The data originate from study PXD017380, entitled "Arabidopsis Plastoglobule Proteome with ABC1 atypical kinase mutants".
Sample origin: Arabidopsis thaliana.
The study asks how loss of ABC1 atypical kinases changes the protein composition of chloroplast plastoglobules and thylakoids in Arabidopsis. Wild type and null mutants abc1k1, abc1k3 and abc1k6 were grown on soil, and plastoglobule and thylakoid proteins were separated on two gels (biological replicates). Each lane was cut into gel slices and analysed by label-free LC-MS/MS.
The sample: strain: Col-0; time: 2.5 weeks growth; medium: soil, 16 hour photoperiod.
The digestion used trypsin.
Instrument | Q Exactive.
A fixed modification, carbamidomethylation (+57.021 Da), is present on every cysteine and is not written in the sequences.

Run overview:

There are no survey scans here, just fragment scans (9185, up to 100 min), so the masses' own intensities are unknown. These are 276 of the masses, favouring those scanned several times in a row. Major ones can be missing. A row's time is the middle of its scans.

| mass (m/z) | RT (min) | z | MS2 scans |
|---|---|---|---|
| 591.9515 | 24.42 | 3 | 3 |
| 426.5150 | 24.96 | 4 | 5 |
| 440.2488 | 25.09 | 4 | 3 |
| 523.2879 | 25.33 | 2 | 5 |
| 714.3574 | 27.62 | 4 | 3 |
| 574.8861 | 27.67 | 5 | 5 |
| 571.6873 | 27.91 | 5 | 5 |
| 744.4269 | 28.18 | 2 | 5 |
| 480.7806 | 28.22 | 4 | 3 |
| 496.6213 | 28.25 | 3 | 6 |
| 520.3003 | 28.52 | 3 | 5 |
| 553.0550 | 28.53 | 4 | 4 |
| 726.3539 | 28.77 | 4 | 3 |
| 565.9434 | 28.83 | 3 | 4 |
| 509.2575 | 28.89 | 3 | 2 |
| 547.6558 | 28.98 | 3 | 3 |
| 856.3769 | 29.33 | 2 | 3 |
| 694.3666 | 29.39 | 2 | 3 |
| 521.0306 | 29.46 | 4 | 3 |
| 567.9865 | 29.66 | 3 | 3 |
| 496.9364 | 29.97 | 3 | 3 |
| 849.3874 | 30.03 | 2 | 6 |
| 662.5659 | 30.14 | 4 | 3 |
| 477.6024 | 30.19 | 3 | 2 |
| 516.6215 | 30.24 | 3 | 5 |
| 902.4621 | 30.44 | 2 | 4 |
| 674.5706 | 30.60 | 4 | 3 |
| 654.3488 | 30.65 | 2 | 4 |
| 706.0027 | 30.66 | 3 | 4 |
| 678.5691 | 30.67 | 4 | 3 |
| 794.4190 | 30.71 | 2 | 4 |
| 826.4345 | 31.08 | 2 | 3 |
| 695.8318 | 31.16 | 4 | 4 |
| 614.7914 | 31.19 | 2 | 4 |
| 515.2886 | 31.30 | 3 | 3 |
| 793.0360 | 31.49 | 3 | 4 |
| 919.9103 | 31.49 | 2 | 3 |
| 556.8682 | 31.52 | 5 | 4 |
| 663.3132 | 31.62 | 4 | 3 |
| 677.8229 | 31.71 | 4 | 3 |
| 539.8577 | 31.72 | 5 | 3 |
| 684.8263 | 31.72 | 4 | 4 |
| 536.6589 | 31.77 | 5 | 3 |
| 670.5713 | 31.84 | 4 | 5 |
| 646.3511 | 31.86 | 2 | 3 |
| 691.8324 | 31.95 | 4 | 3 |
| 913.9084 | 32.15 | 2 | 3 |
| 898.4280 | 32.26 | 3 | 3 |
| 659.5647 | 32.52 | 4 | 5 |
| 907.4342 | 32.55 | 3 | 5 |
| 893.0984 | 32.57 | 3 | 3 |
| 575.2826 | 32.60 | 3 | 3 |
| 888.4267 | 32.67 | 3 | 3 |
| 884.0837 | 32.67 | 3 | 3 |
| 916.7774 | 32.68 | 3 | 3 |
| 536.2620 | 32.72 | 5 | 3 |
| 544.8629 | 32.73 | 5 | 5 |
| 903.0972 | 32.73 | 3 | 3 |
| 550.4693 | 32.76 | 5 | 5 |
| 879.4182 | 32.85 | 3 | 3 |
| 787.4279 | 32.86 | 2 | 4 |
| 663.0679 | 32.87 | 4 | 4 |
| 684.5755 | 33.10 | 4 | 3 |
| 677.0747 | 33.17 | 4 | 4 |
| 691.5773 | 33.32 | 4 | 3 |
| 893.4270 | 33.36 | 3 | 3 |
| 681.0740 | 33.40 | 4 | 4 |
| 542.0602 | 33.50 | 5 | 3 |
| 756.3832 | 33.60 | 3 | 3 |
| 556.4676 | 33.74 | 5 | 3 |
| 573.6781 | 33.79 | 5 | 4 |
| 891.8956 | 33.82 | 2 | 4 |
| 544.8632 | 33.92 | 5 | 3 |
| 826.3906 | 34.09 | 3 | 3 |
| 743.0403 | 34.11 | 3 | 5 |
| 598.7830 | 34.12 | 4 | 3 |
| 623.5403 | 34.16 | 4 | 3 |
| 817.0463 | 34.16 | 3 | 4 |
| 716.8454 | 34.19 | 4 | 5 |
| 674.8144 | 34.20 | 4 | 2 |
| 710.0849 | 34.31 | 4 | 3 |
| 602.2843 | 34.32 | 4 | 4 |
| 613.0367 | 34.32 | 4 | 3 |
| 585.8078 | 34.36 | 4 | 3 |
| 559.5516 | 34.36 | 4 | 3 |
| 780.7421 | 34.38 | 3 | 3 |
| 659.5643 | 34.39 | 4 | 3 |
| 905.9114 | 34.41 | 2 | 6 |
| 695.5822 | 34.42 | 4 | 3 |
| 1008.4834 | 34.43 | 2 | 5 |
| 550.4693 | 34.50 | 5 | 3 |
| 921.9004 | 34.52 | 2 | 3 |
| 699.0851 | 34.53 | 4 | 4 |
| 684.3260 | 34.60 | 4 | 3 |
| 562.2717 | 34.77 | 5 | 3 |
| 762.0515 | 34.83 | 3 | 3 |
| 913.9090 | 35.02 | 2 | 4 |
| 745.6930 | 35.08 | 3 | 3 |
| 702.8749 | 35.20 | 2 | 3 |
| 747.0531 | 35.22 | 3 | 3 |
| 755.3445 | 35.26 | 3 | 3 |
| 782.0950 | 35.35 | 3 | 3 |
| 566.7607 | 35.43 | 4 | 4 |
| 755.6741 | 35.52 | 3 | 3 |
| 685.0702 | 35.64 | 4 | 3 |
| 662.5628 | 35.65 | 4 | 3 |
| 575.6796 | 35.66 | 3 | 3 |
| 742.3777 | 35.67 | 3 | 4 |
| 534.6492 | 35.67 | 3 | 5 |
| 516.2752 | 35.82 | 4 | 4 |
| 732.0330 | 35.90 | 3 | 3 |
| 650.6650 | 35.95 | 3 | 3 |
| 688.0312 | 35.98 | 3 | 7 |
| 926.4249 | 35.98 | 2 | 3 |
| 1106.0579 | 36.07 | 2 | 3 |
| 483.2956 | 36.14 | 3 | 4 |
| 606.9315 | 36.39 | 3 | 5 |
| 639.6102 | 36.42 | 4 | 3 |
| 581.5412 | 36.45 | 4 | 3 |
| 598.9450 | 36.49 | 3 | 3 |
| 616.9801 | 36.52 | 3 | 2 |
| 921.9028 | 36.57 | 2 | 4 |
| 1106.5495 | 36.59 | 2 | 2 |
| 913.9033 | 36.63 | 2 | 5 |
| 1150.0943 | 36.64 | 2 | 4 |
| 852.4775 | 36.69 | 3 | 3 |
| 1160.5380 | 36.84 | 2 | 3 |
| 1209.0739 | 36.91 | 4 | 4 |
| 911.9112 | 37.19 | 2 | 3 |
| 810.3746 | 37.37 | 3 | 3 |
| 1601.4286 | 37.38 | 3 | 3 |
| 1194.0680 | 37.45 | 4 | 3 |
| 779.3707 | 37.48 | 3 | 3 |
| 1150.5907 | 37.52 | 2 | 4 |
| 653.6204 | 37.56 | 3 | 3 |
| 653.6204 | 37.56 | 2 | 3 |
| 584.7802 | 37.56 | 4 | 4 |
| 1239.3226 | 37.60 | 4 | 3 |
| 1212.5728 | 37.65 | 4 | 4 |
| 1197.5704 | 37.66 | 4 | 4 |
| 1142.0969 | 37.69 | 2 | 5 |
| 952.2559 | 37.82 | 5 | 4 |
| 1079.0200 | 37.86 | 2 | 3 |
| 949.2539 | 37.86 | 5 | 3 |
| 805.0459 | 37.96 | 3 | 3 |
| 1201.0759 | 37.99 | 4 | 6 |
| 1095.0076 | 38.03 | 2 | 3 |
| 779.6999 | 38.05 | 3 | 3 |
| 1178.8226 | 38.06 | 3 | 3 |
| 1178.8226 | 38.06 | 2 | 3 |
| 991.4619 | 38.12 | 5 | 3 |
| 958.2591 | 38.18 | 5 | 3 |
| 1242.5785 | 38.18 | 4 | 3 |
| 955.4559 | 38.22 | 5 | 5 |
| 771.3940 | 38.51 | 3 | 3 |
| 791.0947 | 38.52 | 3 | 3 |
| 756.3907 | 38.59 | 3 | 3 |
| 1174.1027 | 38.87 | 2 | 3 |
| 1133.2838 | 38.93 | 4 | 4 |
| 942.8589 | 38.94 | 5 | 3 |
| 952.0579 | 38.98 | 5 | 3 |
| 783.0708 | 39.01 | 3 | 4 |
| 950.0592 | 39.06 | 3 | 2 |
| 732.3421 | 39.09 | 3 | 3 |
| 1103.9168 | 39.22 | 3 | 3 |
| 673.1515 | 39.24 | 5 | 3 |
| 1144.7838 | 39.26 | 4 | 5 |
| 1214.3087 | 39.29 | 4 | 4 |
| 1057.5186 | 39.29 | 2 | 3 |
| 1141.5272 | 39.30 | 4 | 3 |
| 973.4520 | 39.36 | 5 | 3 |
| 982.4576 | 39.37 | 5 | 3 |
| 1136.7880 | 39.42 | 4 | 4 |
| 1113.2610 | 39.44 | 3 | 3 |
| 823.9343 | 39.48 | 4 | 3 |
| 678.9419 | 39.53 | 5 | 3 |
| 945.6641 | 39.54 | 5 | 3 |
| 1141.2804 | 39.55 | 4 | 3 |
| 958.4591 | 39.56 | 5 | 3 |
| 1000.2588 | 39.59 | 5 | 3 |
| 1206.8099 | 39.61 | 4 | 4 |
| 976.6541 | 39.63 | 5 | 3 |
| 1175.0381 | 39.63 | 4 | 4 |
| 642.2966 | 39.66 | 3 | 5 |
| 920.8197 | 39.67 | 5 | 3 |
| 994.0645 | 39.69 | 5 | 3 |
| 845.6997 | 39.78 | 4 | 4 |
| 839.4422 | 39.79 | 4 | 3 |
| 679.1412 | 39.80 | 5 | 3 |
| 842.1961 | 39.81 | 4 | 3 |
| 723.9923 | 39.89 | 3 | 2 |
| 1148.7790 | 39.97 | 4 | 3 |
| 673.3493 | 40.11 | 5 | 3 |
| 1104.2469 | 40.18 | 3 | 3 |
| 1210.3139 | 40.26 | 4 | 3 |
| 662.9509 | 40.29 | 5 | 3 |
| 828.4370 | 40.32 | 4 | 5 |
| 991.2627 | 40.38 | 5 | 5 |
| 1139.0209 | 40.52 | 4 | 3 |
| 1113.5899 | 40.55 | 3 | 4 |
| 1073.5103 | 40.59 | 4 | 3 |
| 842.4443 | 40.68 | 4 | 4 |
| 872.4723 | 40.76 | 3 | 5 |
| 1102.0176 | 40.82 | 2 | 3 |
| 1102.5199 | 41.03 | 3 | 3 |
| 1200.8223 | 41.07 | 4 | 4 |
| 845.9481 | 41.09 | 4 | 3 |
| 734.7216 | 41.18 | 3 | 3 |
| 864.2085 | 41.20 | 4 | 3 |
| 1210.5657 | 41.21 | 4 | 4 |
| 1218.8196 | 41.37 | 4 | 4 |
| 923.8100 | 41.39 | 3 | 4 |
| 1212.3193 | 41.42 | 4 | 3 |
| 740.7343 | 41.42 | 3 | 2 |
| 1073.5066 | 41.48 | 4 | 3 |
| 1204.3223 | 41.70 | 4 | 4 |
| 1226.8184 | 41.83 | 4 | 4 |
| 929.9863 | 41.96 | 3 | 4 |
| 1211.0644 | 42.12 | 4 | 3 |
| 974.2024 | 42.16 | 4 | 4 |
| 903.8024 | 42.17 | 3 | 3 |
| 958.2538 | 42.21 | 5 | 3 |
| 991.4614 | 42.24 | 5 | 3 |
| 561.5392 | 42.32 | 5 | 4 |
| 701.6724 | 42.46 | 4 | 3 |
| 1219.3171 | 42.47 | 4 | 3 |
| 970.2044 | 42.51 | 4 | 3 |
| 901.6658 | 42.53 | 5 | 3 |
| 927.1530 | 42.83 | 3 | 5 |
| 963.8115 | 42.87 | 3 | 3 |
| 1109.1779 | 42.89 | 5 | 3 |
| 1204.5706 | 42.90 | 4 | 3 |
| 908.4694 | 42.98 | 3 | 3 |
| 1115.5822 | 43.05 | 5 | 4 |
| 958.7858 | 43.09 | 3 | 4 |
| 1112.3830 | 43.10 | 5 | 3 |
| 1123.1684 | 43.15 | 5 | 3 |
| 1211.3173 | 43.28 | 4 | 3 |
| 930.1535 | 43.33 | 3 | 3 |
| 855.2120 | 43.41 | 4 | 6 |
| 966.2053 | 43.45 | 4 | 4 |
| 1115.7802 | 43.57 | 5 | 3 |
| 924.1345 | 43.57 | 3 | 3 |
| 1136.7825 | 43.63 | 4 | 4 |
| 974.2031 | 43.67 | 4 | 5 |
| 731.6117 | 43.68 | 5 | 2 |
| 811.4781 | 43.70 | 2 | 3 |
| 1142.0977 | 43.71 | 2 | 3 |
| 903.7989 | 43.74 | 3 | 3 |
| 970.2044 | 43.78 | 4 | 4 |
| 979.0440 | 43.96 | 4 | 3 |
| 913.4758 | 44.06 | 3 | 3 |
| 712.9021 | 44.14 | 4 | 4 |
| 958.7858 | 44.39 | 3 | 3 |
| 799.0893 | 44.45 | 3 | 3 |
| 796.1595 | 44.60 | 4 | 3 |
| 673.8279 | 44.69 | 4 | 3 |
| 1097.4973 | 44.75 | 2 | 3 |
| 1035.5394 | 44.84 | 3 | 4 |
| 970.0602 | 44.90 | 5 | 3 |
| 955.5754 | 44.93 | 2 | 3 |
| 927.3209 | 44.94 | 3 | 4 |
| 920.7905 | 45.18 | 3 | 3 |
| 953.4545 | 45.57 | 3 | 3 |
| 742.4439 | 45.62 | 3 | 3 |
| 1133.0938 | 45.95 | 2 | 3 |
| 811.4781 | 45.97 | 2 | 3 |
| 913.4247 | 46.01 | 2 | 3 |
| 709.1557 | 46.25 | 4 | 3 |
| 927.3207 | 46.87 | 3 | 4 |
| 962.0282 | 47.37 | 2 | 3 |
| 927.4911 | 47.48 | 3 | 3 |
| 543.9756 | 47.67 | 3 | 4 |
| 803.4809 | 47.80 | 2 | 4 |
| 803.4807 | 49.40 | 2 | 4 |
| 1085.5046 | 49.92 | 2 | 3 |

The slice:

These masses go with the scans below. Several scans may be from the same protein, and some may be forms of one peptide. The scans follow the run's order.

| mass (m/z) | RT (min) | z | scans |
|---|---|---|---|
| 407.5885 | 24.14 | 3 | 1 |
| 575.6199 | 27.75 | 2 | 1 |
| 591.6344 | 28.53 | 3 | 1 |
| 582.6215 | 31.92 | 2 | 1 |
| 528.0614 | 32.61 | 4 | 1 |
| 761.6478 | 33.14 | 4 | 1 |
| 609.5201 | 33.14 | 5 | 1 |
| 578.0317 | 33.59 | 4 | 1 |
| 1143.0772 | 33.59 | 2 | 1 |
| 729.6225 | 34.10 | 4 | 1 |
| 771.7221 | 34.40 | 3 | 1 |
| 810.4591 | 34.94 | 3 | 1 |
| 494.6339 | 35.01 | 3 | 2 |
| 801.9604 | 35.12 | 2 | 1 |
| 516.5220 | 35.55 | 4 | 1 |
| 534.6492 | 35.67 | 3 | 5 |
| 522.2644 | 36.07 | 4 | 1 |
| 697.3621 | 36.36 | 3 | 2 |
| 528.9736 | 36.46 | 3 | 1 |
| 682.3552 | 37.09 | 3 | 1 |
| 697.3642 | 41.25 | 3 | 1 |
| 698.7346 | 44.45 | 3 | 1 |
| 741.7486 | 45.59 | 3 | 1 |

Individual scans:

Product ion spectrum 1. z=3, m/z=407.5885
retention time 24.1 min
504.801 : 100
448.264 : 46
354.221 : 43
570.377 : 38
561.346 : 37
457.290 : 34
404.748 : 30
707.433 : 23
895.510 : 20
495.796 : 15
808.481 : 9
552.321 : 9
Peak assignments:
y6 2+: 354.221
y7 2+: 404.748
y8 2+: 448.264
y4: 457.290
y9-H2O 2+: 495.796
y9 2+: 504.801
y10 2+: 561.346
y5: 570.377
y6: 707.433
y7: 808.481
y8: 895.510
Top candidate: VILSTHLGRPK, probability 99%
From: Phosphoglycerate kinase 1, chloroplastic (PGK1, Q9LD57) (or a close relative)

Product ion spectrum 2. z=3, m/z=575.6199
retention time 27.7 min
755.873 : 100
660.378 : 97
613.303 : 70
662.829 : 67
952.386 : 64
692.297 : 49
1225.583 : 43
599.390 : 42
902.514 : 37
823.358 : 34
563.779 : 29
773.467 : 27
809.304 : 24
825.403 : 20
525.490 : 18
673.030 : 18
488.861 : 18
Peak assignments:
y6: 660.378
b6: 692.297
y7: 773.467
y8: 902.514
b8: 952.386
Top candidate: RDDFTGMELSGNKVR, probability 90%
From: Bifunctional D-cysteine desulfhydrase/1-aminocyclopropane-1-carboxylate deaminase, mitochondrial (DCD, F4HYF3)

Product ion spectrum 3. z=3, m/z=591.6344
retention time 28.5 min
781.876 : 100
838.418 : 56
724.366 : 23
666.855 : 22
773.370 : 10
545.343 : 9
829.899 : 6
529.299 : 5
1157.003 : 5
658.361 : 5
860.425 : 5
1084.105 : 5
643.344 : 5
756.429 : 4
Peak assignments:
y4: 545.343
y5-NH3: 643.344
y11 2+: 666.855
y12 2+: 724.366
y13-NH3 2+: 773.370
y13 2+: 781.876
y14-NH3 2+: 829.899
y14 2+: 838.418
Top candidate: PLDDNQTITDDTRIR, probability 90%
From: Phosphoglycerate kinase 1, chloroplastic (PGK1, Q9LD57)

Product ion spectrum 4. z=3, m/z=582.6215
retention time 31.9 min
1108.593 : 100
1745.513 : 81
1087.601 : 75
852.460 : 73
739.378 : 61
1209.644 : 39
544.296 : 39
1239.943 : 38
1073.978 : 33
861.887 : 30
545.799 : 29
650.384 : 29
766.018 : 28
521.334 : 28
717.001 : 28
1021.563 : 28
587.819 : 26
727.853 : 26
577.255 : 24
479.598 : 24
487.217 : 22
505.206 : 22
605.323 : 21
Peak assignments:
y9-H2O 2+: 545.799
y10 2+: 605.323
y5: 650.384
y8: 1021.563
y9: 1108.593
y10: 1209.644
Top candidate: GYAMNTSEELEFVKK, probability 90%
From: Bifunctional D-cysteine desulfhydrase/1-aminocyclopropane-1-carboxylate deaminase, mitochondrial (DCD, F4HYF3)

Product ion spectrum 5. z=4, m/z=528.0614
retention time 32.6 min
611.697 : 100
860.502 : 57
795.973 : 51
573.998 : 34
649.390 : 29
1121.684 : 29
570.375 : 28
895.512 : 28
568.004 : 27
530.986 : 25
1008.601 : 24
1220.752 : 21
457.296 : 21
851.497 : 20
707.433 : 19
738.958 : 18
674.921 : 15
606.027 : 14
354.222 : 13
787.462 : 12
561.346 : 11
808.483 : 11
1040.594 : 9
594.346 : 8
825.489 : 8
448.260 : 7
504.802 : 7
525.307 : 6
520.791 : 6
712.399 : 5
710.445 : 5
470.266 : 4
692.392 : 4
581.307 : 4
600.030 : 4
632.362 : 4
Compared with scan 1, this peptide measures about 888.47 Da heavier. The peaks in common include scan 1's y5, y6, y6 2+, y7, y8, y8 2+, y9 2+ and y10 2+.
Peak assignments:
y6 2+: 354.222
y8 2+: 448.260
y4: 457.296
internal-LIEN: 470.266
y9 2+: 504.802
y15 3+: 530.986
y10 2+: 561.346
y5: 570.375
y16 3+: 573.998
y17 3+: 611.697
y18 3+: 649.390
y12 2+: 674.921
y6: 707.433
y13 2+: 710.445
y14 2+: 738.958
y15-NH3 2+: 787.462
y15 2+: 795.973
y7: 808.483
y16-H2O 2+: 851.497
y16 2+: 860.502
y8: 895.512
y9: 1008.601
y10: 1121.684
y11: 1220.752
Top candidate: YLIENGAKVILSTHLGRPK, probability 99%
From: Phosphoglycerate kinase 1, chloroplastic (PGK1, Q9LD57)

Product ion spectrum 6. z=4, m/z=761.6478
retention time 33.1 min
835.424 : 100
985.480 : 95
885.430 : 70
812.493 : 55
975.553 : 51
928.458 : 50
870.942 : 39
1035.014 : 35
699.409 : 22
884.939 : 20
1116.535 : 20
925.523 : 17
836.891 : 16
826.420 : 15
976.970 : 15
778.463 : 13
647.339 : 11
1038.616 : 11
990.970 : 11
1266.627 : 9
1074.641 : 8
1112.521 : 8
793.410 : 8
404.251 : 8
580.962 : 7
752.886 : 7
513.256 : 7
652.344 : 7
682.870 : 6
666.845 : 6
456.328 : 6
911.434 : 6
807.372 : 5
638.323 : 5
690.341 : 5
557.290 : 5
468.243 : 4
Peak assignments:
y4: 404.251
y16 3+: 557.290
y17 3+: 580.962
y12-H2O 2+: 638.323
y12 2+: 647.339
b12 2+: 652.344
y20 3+: 690.341
b7: 699.409
b14-NH3 2+: 752.886
b8: 812.493
y16-H2O 2+: 826.420
y16 2+: 835.424
y17 2+: 870.942
y18 2+: 928.458
b9: 975.553
y19-NH3 2+: 976.970
y19 2+: 985.480
y20 2+: 1035.014
y21 2+: 1116.535
Top candidate: KLASLADLYVNDAFGTAHRAHASTEGVTK, probability 90%
From: Phosphoglycerate kinase 1, chloroplastic (PGK1, Q9LD57) (or a close relative)

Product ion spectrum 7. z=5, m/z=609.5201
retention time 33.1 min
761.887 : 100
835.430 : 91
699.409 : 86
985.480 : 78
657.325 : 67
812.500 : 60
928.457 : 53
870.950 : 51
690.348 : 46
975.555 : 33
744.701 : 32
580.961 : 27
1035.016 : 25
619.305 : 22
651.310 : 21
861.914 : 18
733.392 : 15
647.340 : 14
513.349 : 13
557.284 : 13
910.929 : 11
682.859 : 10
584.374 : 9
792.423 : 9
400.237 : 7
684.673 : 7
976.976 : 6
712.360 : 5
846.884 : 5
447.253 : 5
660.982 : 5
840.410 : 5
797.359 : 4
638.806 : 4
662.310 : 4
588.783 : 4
Same neutral mass as scan 6, at another charge and at about the same time. Shared peaks include scan 6's y16 2+, y16 3+, y17 2+, y17 3+, y18 2+, y19 2+, y20 2+ and y20 3+.
Peak assignments:
b5: 513.349
y16 3+: 557.284
y17 3+: 580.961
b6: 584.374
y18 3+: 619.305
y12 2+: 647.340
y19 3+: 657.325
y13 2+: 682.859
y20 3+: 690.348
b7: 699.409
y14 2+: 733.392
y21 3+: 744.701
y15 2+: 761.887
y8: 792.423
b8: 812.500
y16 2+: 835.430
y17 2+: 870.950
y18 2+: 928.457
b9: 975.555
y19-NH3 2+: 976.976
y19 2+: 985.480
y20 2+: 1035.016
Top candidate: KLASLADLYVNDAFGTAHRAHASTEGVTK, probability 99%
From: Phosphoglycerate kinase 1, chloroplastic (PGK1, Q9LD57) (or a close relative)

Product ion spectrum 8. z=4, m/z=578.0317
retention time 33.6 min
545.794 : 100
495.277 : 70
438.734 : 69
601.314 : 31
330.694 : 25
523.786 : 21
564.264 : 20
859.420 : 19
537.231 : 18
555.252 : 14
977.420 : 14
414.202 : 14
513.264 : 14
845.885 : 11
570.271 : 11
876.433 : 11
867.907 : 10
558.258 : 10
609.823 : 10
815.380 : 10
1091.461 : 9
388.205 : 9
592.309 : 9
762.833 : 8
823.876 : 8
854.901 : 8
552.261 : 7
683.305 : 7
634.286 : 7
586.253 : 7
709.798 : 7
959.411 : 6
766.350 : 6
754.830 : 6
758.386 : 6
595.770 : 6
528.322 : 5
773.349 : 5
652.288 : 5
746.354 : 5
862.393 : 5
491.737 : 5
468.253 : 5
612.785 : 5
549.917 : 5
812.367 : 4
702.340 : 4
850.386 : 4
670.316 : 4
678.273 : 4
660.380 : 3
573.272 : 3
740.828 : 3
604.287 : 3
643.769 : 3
Peak assignments:
y5 2+: 330.694
y6 2+: 388.205
b4: 414.202
y7 2+: 438.734
y8 2+: 495.277
b5: 513.264
y4-NH3: 528.322
y9 2+: 545.794
b6-H2O: 592.309
y10-NH3 2+: 601.314
y10 2+: 609.823
y5: 660.380
y6-NH3: 758.386
y14 2+: 850.386
y7-NH3: 859.420
b8: 862.393
b9-H2O: 959.411
b9: 977.420
b10: 1091.461
Top candidate: ADLNVPLDDNQTITDDTRIR with an aluminium ion in place of three protons (+23.958 Da); the site is not settled, probability 90%
From: Phosphoglycerate kinase 1, chloroplastic (PGK1, Q9LD57)

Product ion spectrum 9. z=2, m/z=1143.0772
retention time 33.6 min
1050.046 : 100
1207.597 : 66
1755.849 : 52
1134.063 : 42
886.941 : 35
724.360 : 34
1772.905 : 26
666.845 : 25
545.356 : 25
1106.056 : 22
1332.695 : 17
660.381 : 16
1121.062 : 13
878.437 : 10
Relative to scan 3, the neutral mass is about 512.26 Da heavier. The peaks in common include that scan's y4, y11 2+ and y12 2+.
Peak assignments:
y4: 545.356
y5: 660.381
y11 2+: 666.845
y12 2+: 724.360
y15-NH3 2+: 878.437
y15 2+: 886.941
y18 2+: 1050.046
parent-H2O 2+: 1134.063
y11: 1332.695
y15-NH3: 1755.849
y15: 1772.905
Top candidate: ADLNVPLDDNQTITDDTRIR, probability 90%
From: Phosphoglycerate kinase 1, chloroplastic (PGK1, Q9LD57)

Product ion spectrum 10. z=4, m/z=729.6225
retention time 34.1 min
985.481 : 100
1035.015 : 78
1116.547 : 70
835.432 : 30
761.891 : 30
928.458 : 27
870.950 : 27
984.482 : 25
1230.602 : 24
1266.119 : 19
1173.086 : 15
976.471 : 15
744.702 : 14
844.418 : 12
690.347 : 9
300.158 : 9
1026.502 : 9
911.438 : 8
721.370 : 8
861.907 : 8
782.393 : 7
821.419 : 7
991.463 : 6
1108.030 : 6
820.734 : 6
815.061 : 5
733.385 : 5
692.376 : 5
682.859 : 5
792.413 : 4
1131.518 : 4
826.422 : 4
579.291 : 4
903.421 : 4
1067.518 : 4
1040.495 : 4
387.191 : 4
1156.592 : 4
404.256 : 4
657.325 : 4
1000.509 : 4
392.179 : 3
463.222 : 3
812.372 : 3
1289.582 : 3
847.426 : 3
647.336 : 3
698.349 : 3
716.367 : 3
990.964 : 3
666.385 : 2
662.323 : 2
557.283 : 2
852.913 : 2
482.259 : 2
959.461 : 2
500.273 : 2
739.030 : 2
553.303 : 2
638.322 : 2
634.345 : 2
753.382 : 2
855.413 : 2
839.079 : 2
Relative to scan 6, this peptide measures about 128.10 Da lighter. Shared peaks include scan 6's y16 2+, y16 3+, y17 2+, y18 2+, y19 2+, y20 2+, y20 3+ and y21 2+.
Peak assignments:
internal-LAD: 300.158
internal-SLAD: 387.191
y4: 404.256
internal-ADLY: 463.222
b6-H2O: 553.303
y16 3+: 557.283
y6: 634.345
y12 2+: 647.336
y19 3+: 657.325
b7-H2O: 666.385
y13 2+: 682.859
y20 3+: 690.347
y7: 721.370
y14 2+: 733.385
y21 3+: 744.702
y15-NH3 2+: 753.382
y15 2+: 761.891
y22 3+: 782.393
y8: 792.413
y23 3+: 820.734
y16-H2O 2+: 826.422
y16 2+: 835.432
y24 3+: 844.418
y17 2+: 870.950
y18 2+: 928.458
y19-H2O 2+: 976.471
y19 2+: 985.481
y10: 1000.509
y20-NH3 2+: 1026.502
y20 2+: 1035.015
y21-NH3 2+: 1108.030
y21 2+: 1116.547
y11: 1156.592
y22 2+: 1173.086
y23 2+: 1230.602
y24 2+: 1266.119
Top candidate: LASLADLYVNDAFGTAHRAHASTEGVTK, probability 99%
From: Phosphoglycerate kinase 1, chloroplastic (PGK1, Q9LD57) (or a close relative)

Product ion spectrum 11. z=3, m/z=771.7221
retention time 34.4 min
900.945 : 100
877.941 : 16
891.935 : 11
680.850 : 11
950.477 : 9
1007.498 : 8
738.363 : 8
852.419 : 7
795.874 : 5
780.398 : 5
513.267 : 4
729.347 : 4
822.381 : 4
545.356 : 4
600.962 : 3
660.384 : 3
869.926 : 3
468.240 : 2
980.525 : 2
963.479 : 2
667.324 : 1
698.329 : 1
Peak assignments:
b5: 513.267
y4: 545.356
y5: 660.384
y11 2+: 680.850
y12-H2O 2+: 729.347
y12 2+: 738.363
y13 2+: 795.874
y14 2+: 852.419
y15-H2O 2+: 891.935
y15 2+: 900.945
y16 2+: 950.477
y17 2+: 1007.498
Top candidate: ADLNVPLDDNQT[+27.9949]ITDDTRIR, probability 20% or ADLNVPLDDNQTIT[+27.9949]DDTRIR, probability 20%
Localization is not certain.
From: Phosphoglycerate kinase 1, chloroplastic (PGK1, Q9LD57), if the peptide is right

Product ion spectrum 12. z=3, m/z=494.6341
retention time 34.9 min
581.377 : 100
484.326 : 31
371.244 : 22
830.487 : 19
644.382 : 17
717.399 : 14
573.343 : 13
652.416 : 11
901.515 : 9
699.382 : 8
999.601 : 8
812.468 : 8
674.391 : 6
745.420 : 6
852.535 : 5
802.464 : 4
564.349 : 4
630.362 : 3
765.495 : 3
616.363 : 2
Peak assignments:
y3: 371.244
y4: 484.326
y10 2+: 564.349
internal-PKFSL: 573.343
y5: 581.377
b6: 630.362
internal-PKFSLA: 644.382
y6: 652.416
b7-H2O: 699.382
b7: 717.399
y7: 765.495
b8-H2O: 812.468
b8: 830.487
y8: 852.535
b9: 901.515
y9: 999.601
Top candidate: GVTPKFSLAPLVPR, probability 99%
From: Phosphoglycerate kinase 1, chloroplastic (PGK1, Q9LD57) (or a close relative)

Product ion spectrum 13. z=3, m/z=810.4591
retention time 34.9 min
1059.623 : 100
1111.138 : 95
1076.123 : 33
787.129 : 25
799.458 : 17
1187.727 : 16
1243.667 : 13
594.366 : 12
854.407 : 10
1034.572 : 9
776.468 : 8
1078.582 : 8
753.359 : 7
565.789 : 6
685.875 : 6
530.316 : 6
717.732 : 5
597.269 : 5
Peak assignments:
y10 2+: 530.316
y11 2+: 594.366
b6: 597.269
b13 2+: 685.875
b8: 753.359
y7: 776.468
b9: 854.407
y10: 1059.623
y21 2+: 1111.138
y11: 1187.727
Top candidate: AHASTEGVTKFLKPSVAGFLLQK, probability 90%
From: Phosphoglycerate kinase 1, chloroplastic (PGK1, Q9LD57) (or a close relative)

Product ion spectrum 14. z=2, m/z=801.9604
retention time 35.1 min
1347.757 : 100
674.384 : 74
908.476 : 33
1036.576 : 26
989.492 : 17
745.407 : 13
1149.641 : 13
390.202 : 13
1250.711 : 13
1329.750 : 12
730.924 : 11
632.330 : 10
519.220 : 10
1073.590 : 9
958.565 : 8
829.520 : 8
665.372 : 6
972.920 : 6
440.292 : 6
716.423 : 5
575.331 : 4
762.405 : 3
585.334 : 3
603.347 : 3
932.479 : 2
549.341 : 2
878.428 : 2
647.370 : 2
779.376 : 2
Peak assignments:
y4: 390.202
internal-PTIK: 440.292
b6-H2O: 549.341
y10 2+: 575.331
y6: 632.330
y12-H2O 2+: 665.372
y12 2+: 674.384
y13 2+: 730.924
y7: 745.407
y8: 908.476
y9: 1036.576
y10: 1149.641
y11: 1250.711
y12-H2O: 1329.750
y12: 1347.757
Top candidate: AAIPTIKYLIEN[+0.9840]GAK, probability 90%
From: Phosphoglycerate kinase 1, chloroplastic (PGK1, Q9LD57)

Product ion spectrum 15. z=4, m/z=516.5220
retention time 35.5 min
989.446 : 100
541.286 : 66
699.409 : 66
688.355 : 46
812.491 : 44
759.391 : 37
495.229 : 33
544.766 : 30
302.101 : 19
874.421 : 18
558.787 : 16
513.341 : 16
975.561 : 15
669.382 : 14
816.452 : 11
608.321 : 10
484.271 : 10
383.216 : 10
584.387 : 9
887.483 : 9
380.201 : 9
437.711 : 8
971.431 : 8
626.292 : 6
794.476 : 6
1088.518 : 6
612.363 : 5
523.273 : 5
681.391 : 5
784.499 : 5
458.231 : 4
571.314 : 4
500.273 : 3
Relative to scan 6, the neutral mass is about 980.50 Da lighter. Recurring here: scan 6's b7, b8 and b9. Shifted by that mass, divided by the ion's charge: that scan's y19 2+ to 495.229 (y9 2+ here), y20 2+ to 544.766 (y10 2+ here), y21 2+ to 626.292 (y11 2+ here).
Peak assignments:
internal-N[+0.9840]DA: 302.101
y7 2+: 380.201
y3: 383.216
y8 2+: 437.711
y4: 484.271
y9 2+: 495.229
b5: 513.341
y5-H2O: 523.273
y5: 541.286
y10 2+: 544.766
b6: 584.387
y11 2+: 626.292
b7-H2O: 681.391
y6: 688.355
b7: 699.409
y7: 759.391
a8: 784.499
b8-H2O: 794.476
b8: 812.491
y8: 874.421
y9-H2O: 971.431
b9: 975.561
y9: 989.446
y10: 1088.518
Top candidate: KLASLADLYVN[+0.9840]DAFGTAHR, probability 99%
From: Phosphoglycerate kinase 1, chloroplastic (PGK1, Q9LD57) (or a close relative)

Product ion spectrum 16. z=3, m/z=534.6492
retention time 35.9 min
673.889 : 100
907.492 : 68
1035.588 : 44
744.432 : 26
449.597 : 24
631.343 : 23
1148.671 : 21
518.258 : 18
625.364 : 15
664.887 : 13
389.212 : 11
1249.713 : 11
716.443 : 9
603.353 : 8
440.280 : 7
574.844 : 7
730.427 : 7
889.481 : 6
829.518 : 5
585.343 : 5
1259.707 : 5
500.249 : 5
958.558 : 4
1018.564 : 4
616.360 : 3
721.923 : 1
Compared with scan 14, this peptide measures about 0.98 Da lighter. Moved by the same mass: scan 14's y4 to 389.212, y6 to 631.343, y7 to 744.432, y8 to 907.492, y9 to 1035.588.
Peak assignments:
y4: 389.212
y12 3+: 449.597
y5-H2O: 500.249
y5: 518.258
y10 2+: 574.844
internal-PTIKY: 603.353
y11-H2O 2+: 616.360
y11 2+: 625.364
y6: 631.343
y12-H2O 2+: 664.887
y12 2+: 673.889
y13-NH3 2+: 721.923
y13 2+: 730.427
y7: 744.432
y8-H2O: 889.481
y8: 907.492
y9-NH3: 1018.564
y9: 1035.588
y10: 1148.671
y11: 1249.713
Top candidate: AAIPTIKYLIENGAK, probability 99%
From: Phosphoglycerate kinase 1, chloroplastic (PGK1, Q9LD57)

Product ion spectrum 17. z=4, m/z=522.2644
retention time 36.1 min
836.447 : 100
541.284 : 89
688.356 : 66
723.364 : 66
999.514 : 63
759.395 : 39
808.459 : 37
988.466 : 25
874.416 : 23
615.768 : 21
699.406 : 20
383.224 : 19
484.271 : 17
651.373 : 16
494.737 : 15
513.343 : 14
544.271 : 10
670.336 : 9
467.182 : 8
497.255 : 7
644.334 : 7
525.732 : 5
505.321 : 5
Compared with scan 15, the neutral mass is about 22.97 Da heavier. Shared peaks include that scan's b5, y4, y5, y6, y7 and y8.
Peak assignments:
y4: 484.271
y9 2+: 494.737
b5: 513.343
y5: 541.284
y10 2+: 544.271
y6: 688.356
b7: 723.364
y7: 759.395
a8: 808.459
b8: 836.447
y8: 874.416
y9: 988.466
b9: 999.514
Top candidate: KLASLADLYVNDAFGTAHR, carrying an aluminium ion in place of three protons (+23.958 Da) at an undetermined site, probability 90%
From: Phosphoglycerate kinase 1, chloroplastic (PGK1, Q9LD57) (or a close relative)

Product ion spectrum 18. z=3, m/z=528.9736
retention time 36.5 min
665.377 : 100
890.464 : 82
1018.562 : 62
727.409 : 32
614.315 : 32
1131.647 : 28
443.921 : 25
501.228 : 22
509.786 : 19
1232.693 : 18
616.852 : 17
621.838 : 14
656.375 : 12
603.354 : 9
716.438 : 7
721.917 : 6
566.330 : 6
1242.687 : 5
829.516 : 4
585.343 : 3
Relative to scan 16, this peptide measures about 17.03 Da lighter. Moved by the same mass: scan 16's y5 to 501.228, y6 to 614.315, y7 to 727.409, y8 to 890.464, y9 to 1018.562.
Peak assignments:
y12 3+: 443.921
y5: 501.228
y9 2+: 509.786
y10 2+: 566.330
internal-PTIKY: 603.354
y6: 614.315
y11 2+: 616.852
y12-H2O 2+: 656.375
y12 2+: 665.377
internal-PTIKYL: 716.438
y13 2+: 721.917
y7: 727.409
y8: 890.464
y9: 1018.562
y10: 1131.647
y11: 1232.693
Top candidate: AAIPTIKYLIEN[-17.0265]GAK, probability 70%
From: Phosphoglycerate kinase 1, chloroplastic (PGK1, Q9LD57), if the peptide is right

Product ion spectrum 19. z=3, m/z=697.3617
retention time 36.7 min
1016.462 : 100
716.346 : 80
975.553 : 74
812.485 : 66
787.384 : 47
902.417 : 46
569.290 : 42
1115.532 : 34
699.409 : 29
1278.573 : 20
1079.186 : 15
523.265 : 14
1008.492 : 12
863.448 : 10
Peak assignments:
y5: 569.290
b7: 699.409
y6: 716.346
y7: 787.384
b8: 812.485
y8: 902.417
b9: 975.553
y9: 1016.462
y10: 1115.532
y11: 1278.573
Top candidate: KLASLADLYVNDAFGT[+27.9949]AHR, probability 35%
From: Phosphoglycerate kinase 1, chloroplastic (PGK1, Q9LD57) (or a close relative), if the peptide is right

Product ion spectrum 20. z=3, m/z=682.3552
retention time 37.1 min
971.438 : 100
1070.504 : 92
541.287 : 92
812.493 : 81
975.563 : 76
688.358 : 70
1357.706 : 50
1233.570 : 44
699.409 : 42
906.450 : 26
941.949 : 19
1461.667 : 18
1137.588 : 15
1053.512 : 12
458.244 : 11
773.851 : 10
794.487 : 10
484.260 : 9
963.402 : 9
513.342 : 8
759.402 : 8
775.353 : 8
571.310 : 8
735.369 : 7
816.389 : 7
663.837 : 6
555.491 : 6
Against scan 15, this peptide measures about 18.02 Da lighter. Shared peaks include that scan's b5, b7, b8, b9, y4, y5, y6 and y7. Moved by the same mass: that scan's y9 to 971.438, y10 to 1070.504.
Peak assignments:
y4: 484.260
b5: 513.342
y5: 541.287
y6: 688.358
b7: 699.409
y7: 759.402
b8-H2O: 794.487
b8: 812.493
y9: 971.438
b9: 975.563
y10: 1070.504
y11: 1233.570
b13: 1357.706
y13: 1461.667
Top candidate: KLASLADLYVN[-17.0265]DAFGTAHR, probability 70%
From: Phosphoglycerate kinase 1, chloroplastic (PGK1, Q9LD57) (or a close relative), if the peptide is right

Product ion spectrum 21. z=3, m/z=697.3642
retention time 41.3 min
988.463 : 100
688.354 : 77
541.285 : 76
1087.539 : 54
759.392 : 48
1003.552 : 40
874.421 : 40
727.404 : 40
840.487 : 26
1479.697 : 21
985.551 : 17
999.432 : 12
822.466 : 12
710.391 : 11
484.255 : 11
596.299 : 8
Relative to scan 17, the neutral mass is about 4.04 Da heavier. Recurring here: scan 17's y5, y6, y7, y8 and y9. Moved by the same mass: that scan's b7 to 727.404, b8 to 840.487, b9 to 1003.552.
Peak assignments:
y5: 541.285
y6: 688.354
b7: 727.404
y7: 759.392
b8: 840.487
y8: 874.421
y9: 988.463
b9: 1003.552
y10: 1087.539
Top candidate: KLAS[+27.9949]LADLYVNDAFGTAHR, probability 60% or [+27.9949]-KLASLADLYVNDAFGTAHR, probability 25%
Localization is not certain.
From: Phosphoglycerate kinase 1, chloroplastic (PGK1, Q9LD57) (or a close relative)

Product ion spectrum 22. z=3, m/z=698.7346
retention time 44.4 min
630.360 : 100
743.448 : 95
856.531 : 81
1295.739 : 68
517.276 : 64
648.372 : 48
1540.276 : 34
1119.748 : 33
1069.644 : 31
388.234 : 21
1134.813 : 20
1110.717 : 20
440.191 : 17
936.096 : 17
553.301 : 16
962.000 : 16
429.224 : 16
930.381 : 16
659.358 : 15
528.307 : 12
Peak assignments:
y3: 388.234
y4: 517.276
b5: 528.307
internal-PEGGVL: 553.301
y5: 630.360
y12 2+: 648.372
y6: 743.448
y7: 856.531
y10: 1069.644
y12: 1295.739
Top candidate: VESLVASLPEGGVLLLENVR, probability 90%
From: Phosphoglycerate kinase 1, chloroplastic (PGK1, Q9LD57)

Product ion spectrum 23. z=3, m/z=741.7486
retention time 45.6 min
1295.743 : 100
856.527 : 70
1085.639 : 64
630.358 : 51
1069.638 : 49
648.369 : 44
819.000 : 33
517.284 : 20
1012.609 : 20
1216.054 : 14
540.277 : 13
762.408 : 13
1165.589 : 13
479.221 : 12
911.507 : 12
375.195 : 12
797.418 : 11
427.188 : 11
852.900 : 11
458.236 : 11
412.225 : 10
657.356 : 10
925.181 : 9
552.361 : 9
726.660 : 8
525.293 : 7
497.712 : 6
Relative to scan 22, the neutral mass is about 129.04 Da heavier. Shared peaks include scan 22's y5, y7, y10, y12 and y12 2+. Shifted by that mass: that scan's b5 to 657.356 (b6 here).
Peak assignments:
b4-H2O: 427.188
b5-H2O: 540.277
y5: 630.358
y12 2+: 648.369
b6: 657.356
b8-H2O: 797.418
y7: 856.527
y9: 1012.609
y10: 1069.638
y12: 1295.743
Top candidate: EVESLVASLPEGGVLLLENVR, probability 90%
From: Phosphoglycerate kinase 1, chloroplastic (PGK1, Q9LD57)

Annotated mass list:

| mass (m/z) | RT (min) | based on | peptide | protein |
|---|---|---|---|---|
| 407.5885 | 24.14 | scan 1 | VILSTHLGRPK | PGK1 (or a close relative) |
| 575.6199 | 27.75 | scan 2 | RDDFTGMELSGNKVR | DCD |
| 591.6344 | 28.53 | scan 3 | PLDDNQTITDDTRIR | PGK1 |
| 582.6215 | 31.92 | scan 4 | GYAMNTSEELEFVKK | DCD |
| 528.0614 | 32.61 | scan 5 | YLIENGAKVILSTHLGRPK | PGK1 |
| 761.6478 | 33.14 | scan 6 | KLASLADLYVNDAFGTAHRAHASTEGVTK | PGK1 (or a close relative) |
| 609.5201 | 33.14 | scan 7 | KLASLADLYVNDAFGTAHRAHASTEGVTK | PGK1 (or a close relative) |
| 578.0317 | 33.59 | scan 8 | ADLNVPLDDNQTITDDTRIR + an aluminium ion in place of three protons (+23.958 Da) (site open) | PGK1 |
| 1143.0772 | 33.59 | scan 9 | ADLNVPLDDNQTITDDTRIR | PGK1 |
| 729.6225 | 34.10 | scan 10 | LASLADLYVNDAFGTAHRAHASTEGVTK | PGK1 (or a close relative) |
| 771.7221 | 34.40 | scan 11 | ADLNVPLDDNQT[+27.9949]ITDDTRIR (only a guess) | PGK1, if the peptide is right |
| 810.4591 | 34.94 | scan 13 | AHASTEGVTKFLKPSVAGFLLQK | PGK1 (or a close relative) |
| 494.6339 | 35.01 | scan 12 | GVTPKFSLAPLVPR | PGK1 (or a close relative) |
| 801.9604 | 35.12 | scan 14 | AAIPTIKYLIEN[+0.9840]GAK | PGK1 |
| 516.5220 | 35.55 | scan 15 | KLASLADLYVN[+0.9840]DAFGTAHR | PGK1 (or a close relative) |
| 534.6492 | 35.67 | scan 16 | AAIPTIKYLIENGAK | PGK1 |
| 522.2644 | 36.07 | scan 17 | KLASLADLYVNDAFGTAHR with an aluminium ion in place of three protons (+23.958 Da) (unlocalised) | PGK1 (or a close relative) |
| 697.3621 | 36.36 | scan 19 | KLASLADLYVNDAFGT[+27.9949]AHR (only a guess) | PGK1 (or a close relative), if the peptide is right |
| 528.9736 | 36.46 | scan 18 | AAIPTIKYLIEN[-17.0265]GAK (uncertain) | PGK1, if the peptide is right |
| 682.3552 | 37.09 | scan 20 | KLASLADLYVN[-17.0265]DAFGTAHR (uncertain) | PGK1 (or a close relative), if the peptide is right |
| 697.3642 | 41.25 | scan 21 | KLAS[+27.9949]LADLYVNDAFGTAHR (site uncertain) | PGK1 (or a close relative) |
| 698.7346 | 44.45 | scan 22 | VESLVASLPEGGVLLLENVR | PGK1 |
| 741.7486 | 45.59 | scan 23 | EVESLVASLPEGGVLLLENVR | PGK1 |

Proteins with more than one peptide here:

- Scans 1, 3, 5, 6, 7, 8, 9, 10, 12, 13, 14, 15, 16, 17, 21, 22 and 23: 12 peptides of Phosphoglycerate kinase 1, chloroplastic (PGK1, Q9LD57). These scans cover residues 99-158, 177-197 and 212-253 of its 481 residues. 6 of the peptides could also come from a close relative. Scans 11, 18, 19 and 20 may belong here too.
- Scans 2 and 4: 2 peptides of Bifunctional D-cysteine desulfhydrase/1-aminocyclopropane-1-carboxylate deaminase, mitochondrial (DCD, F4HYF3). These scans cover residues 81-95 and 306-320 of its 401 residues.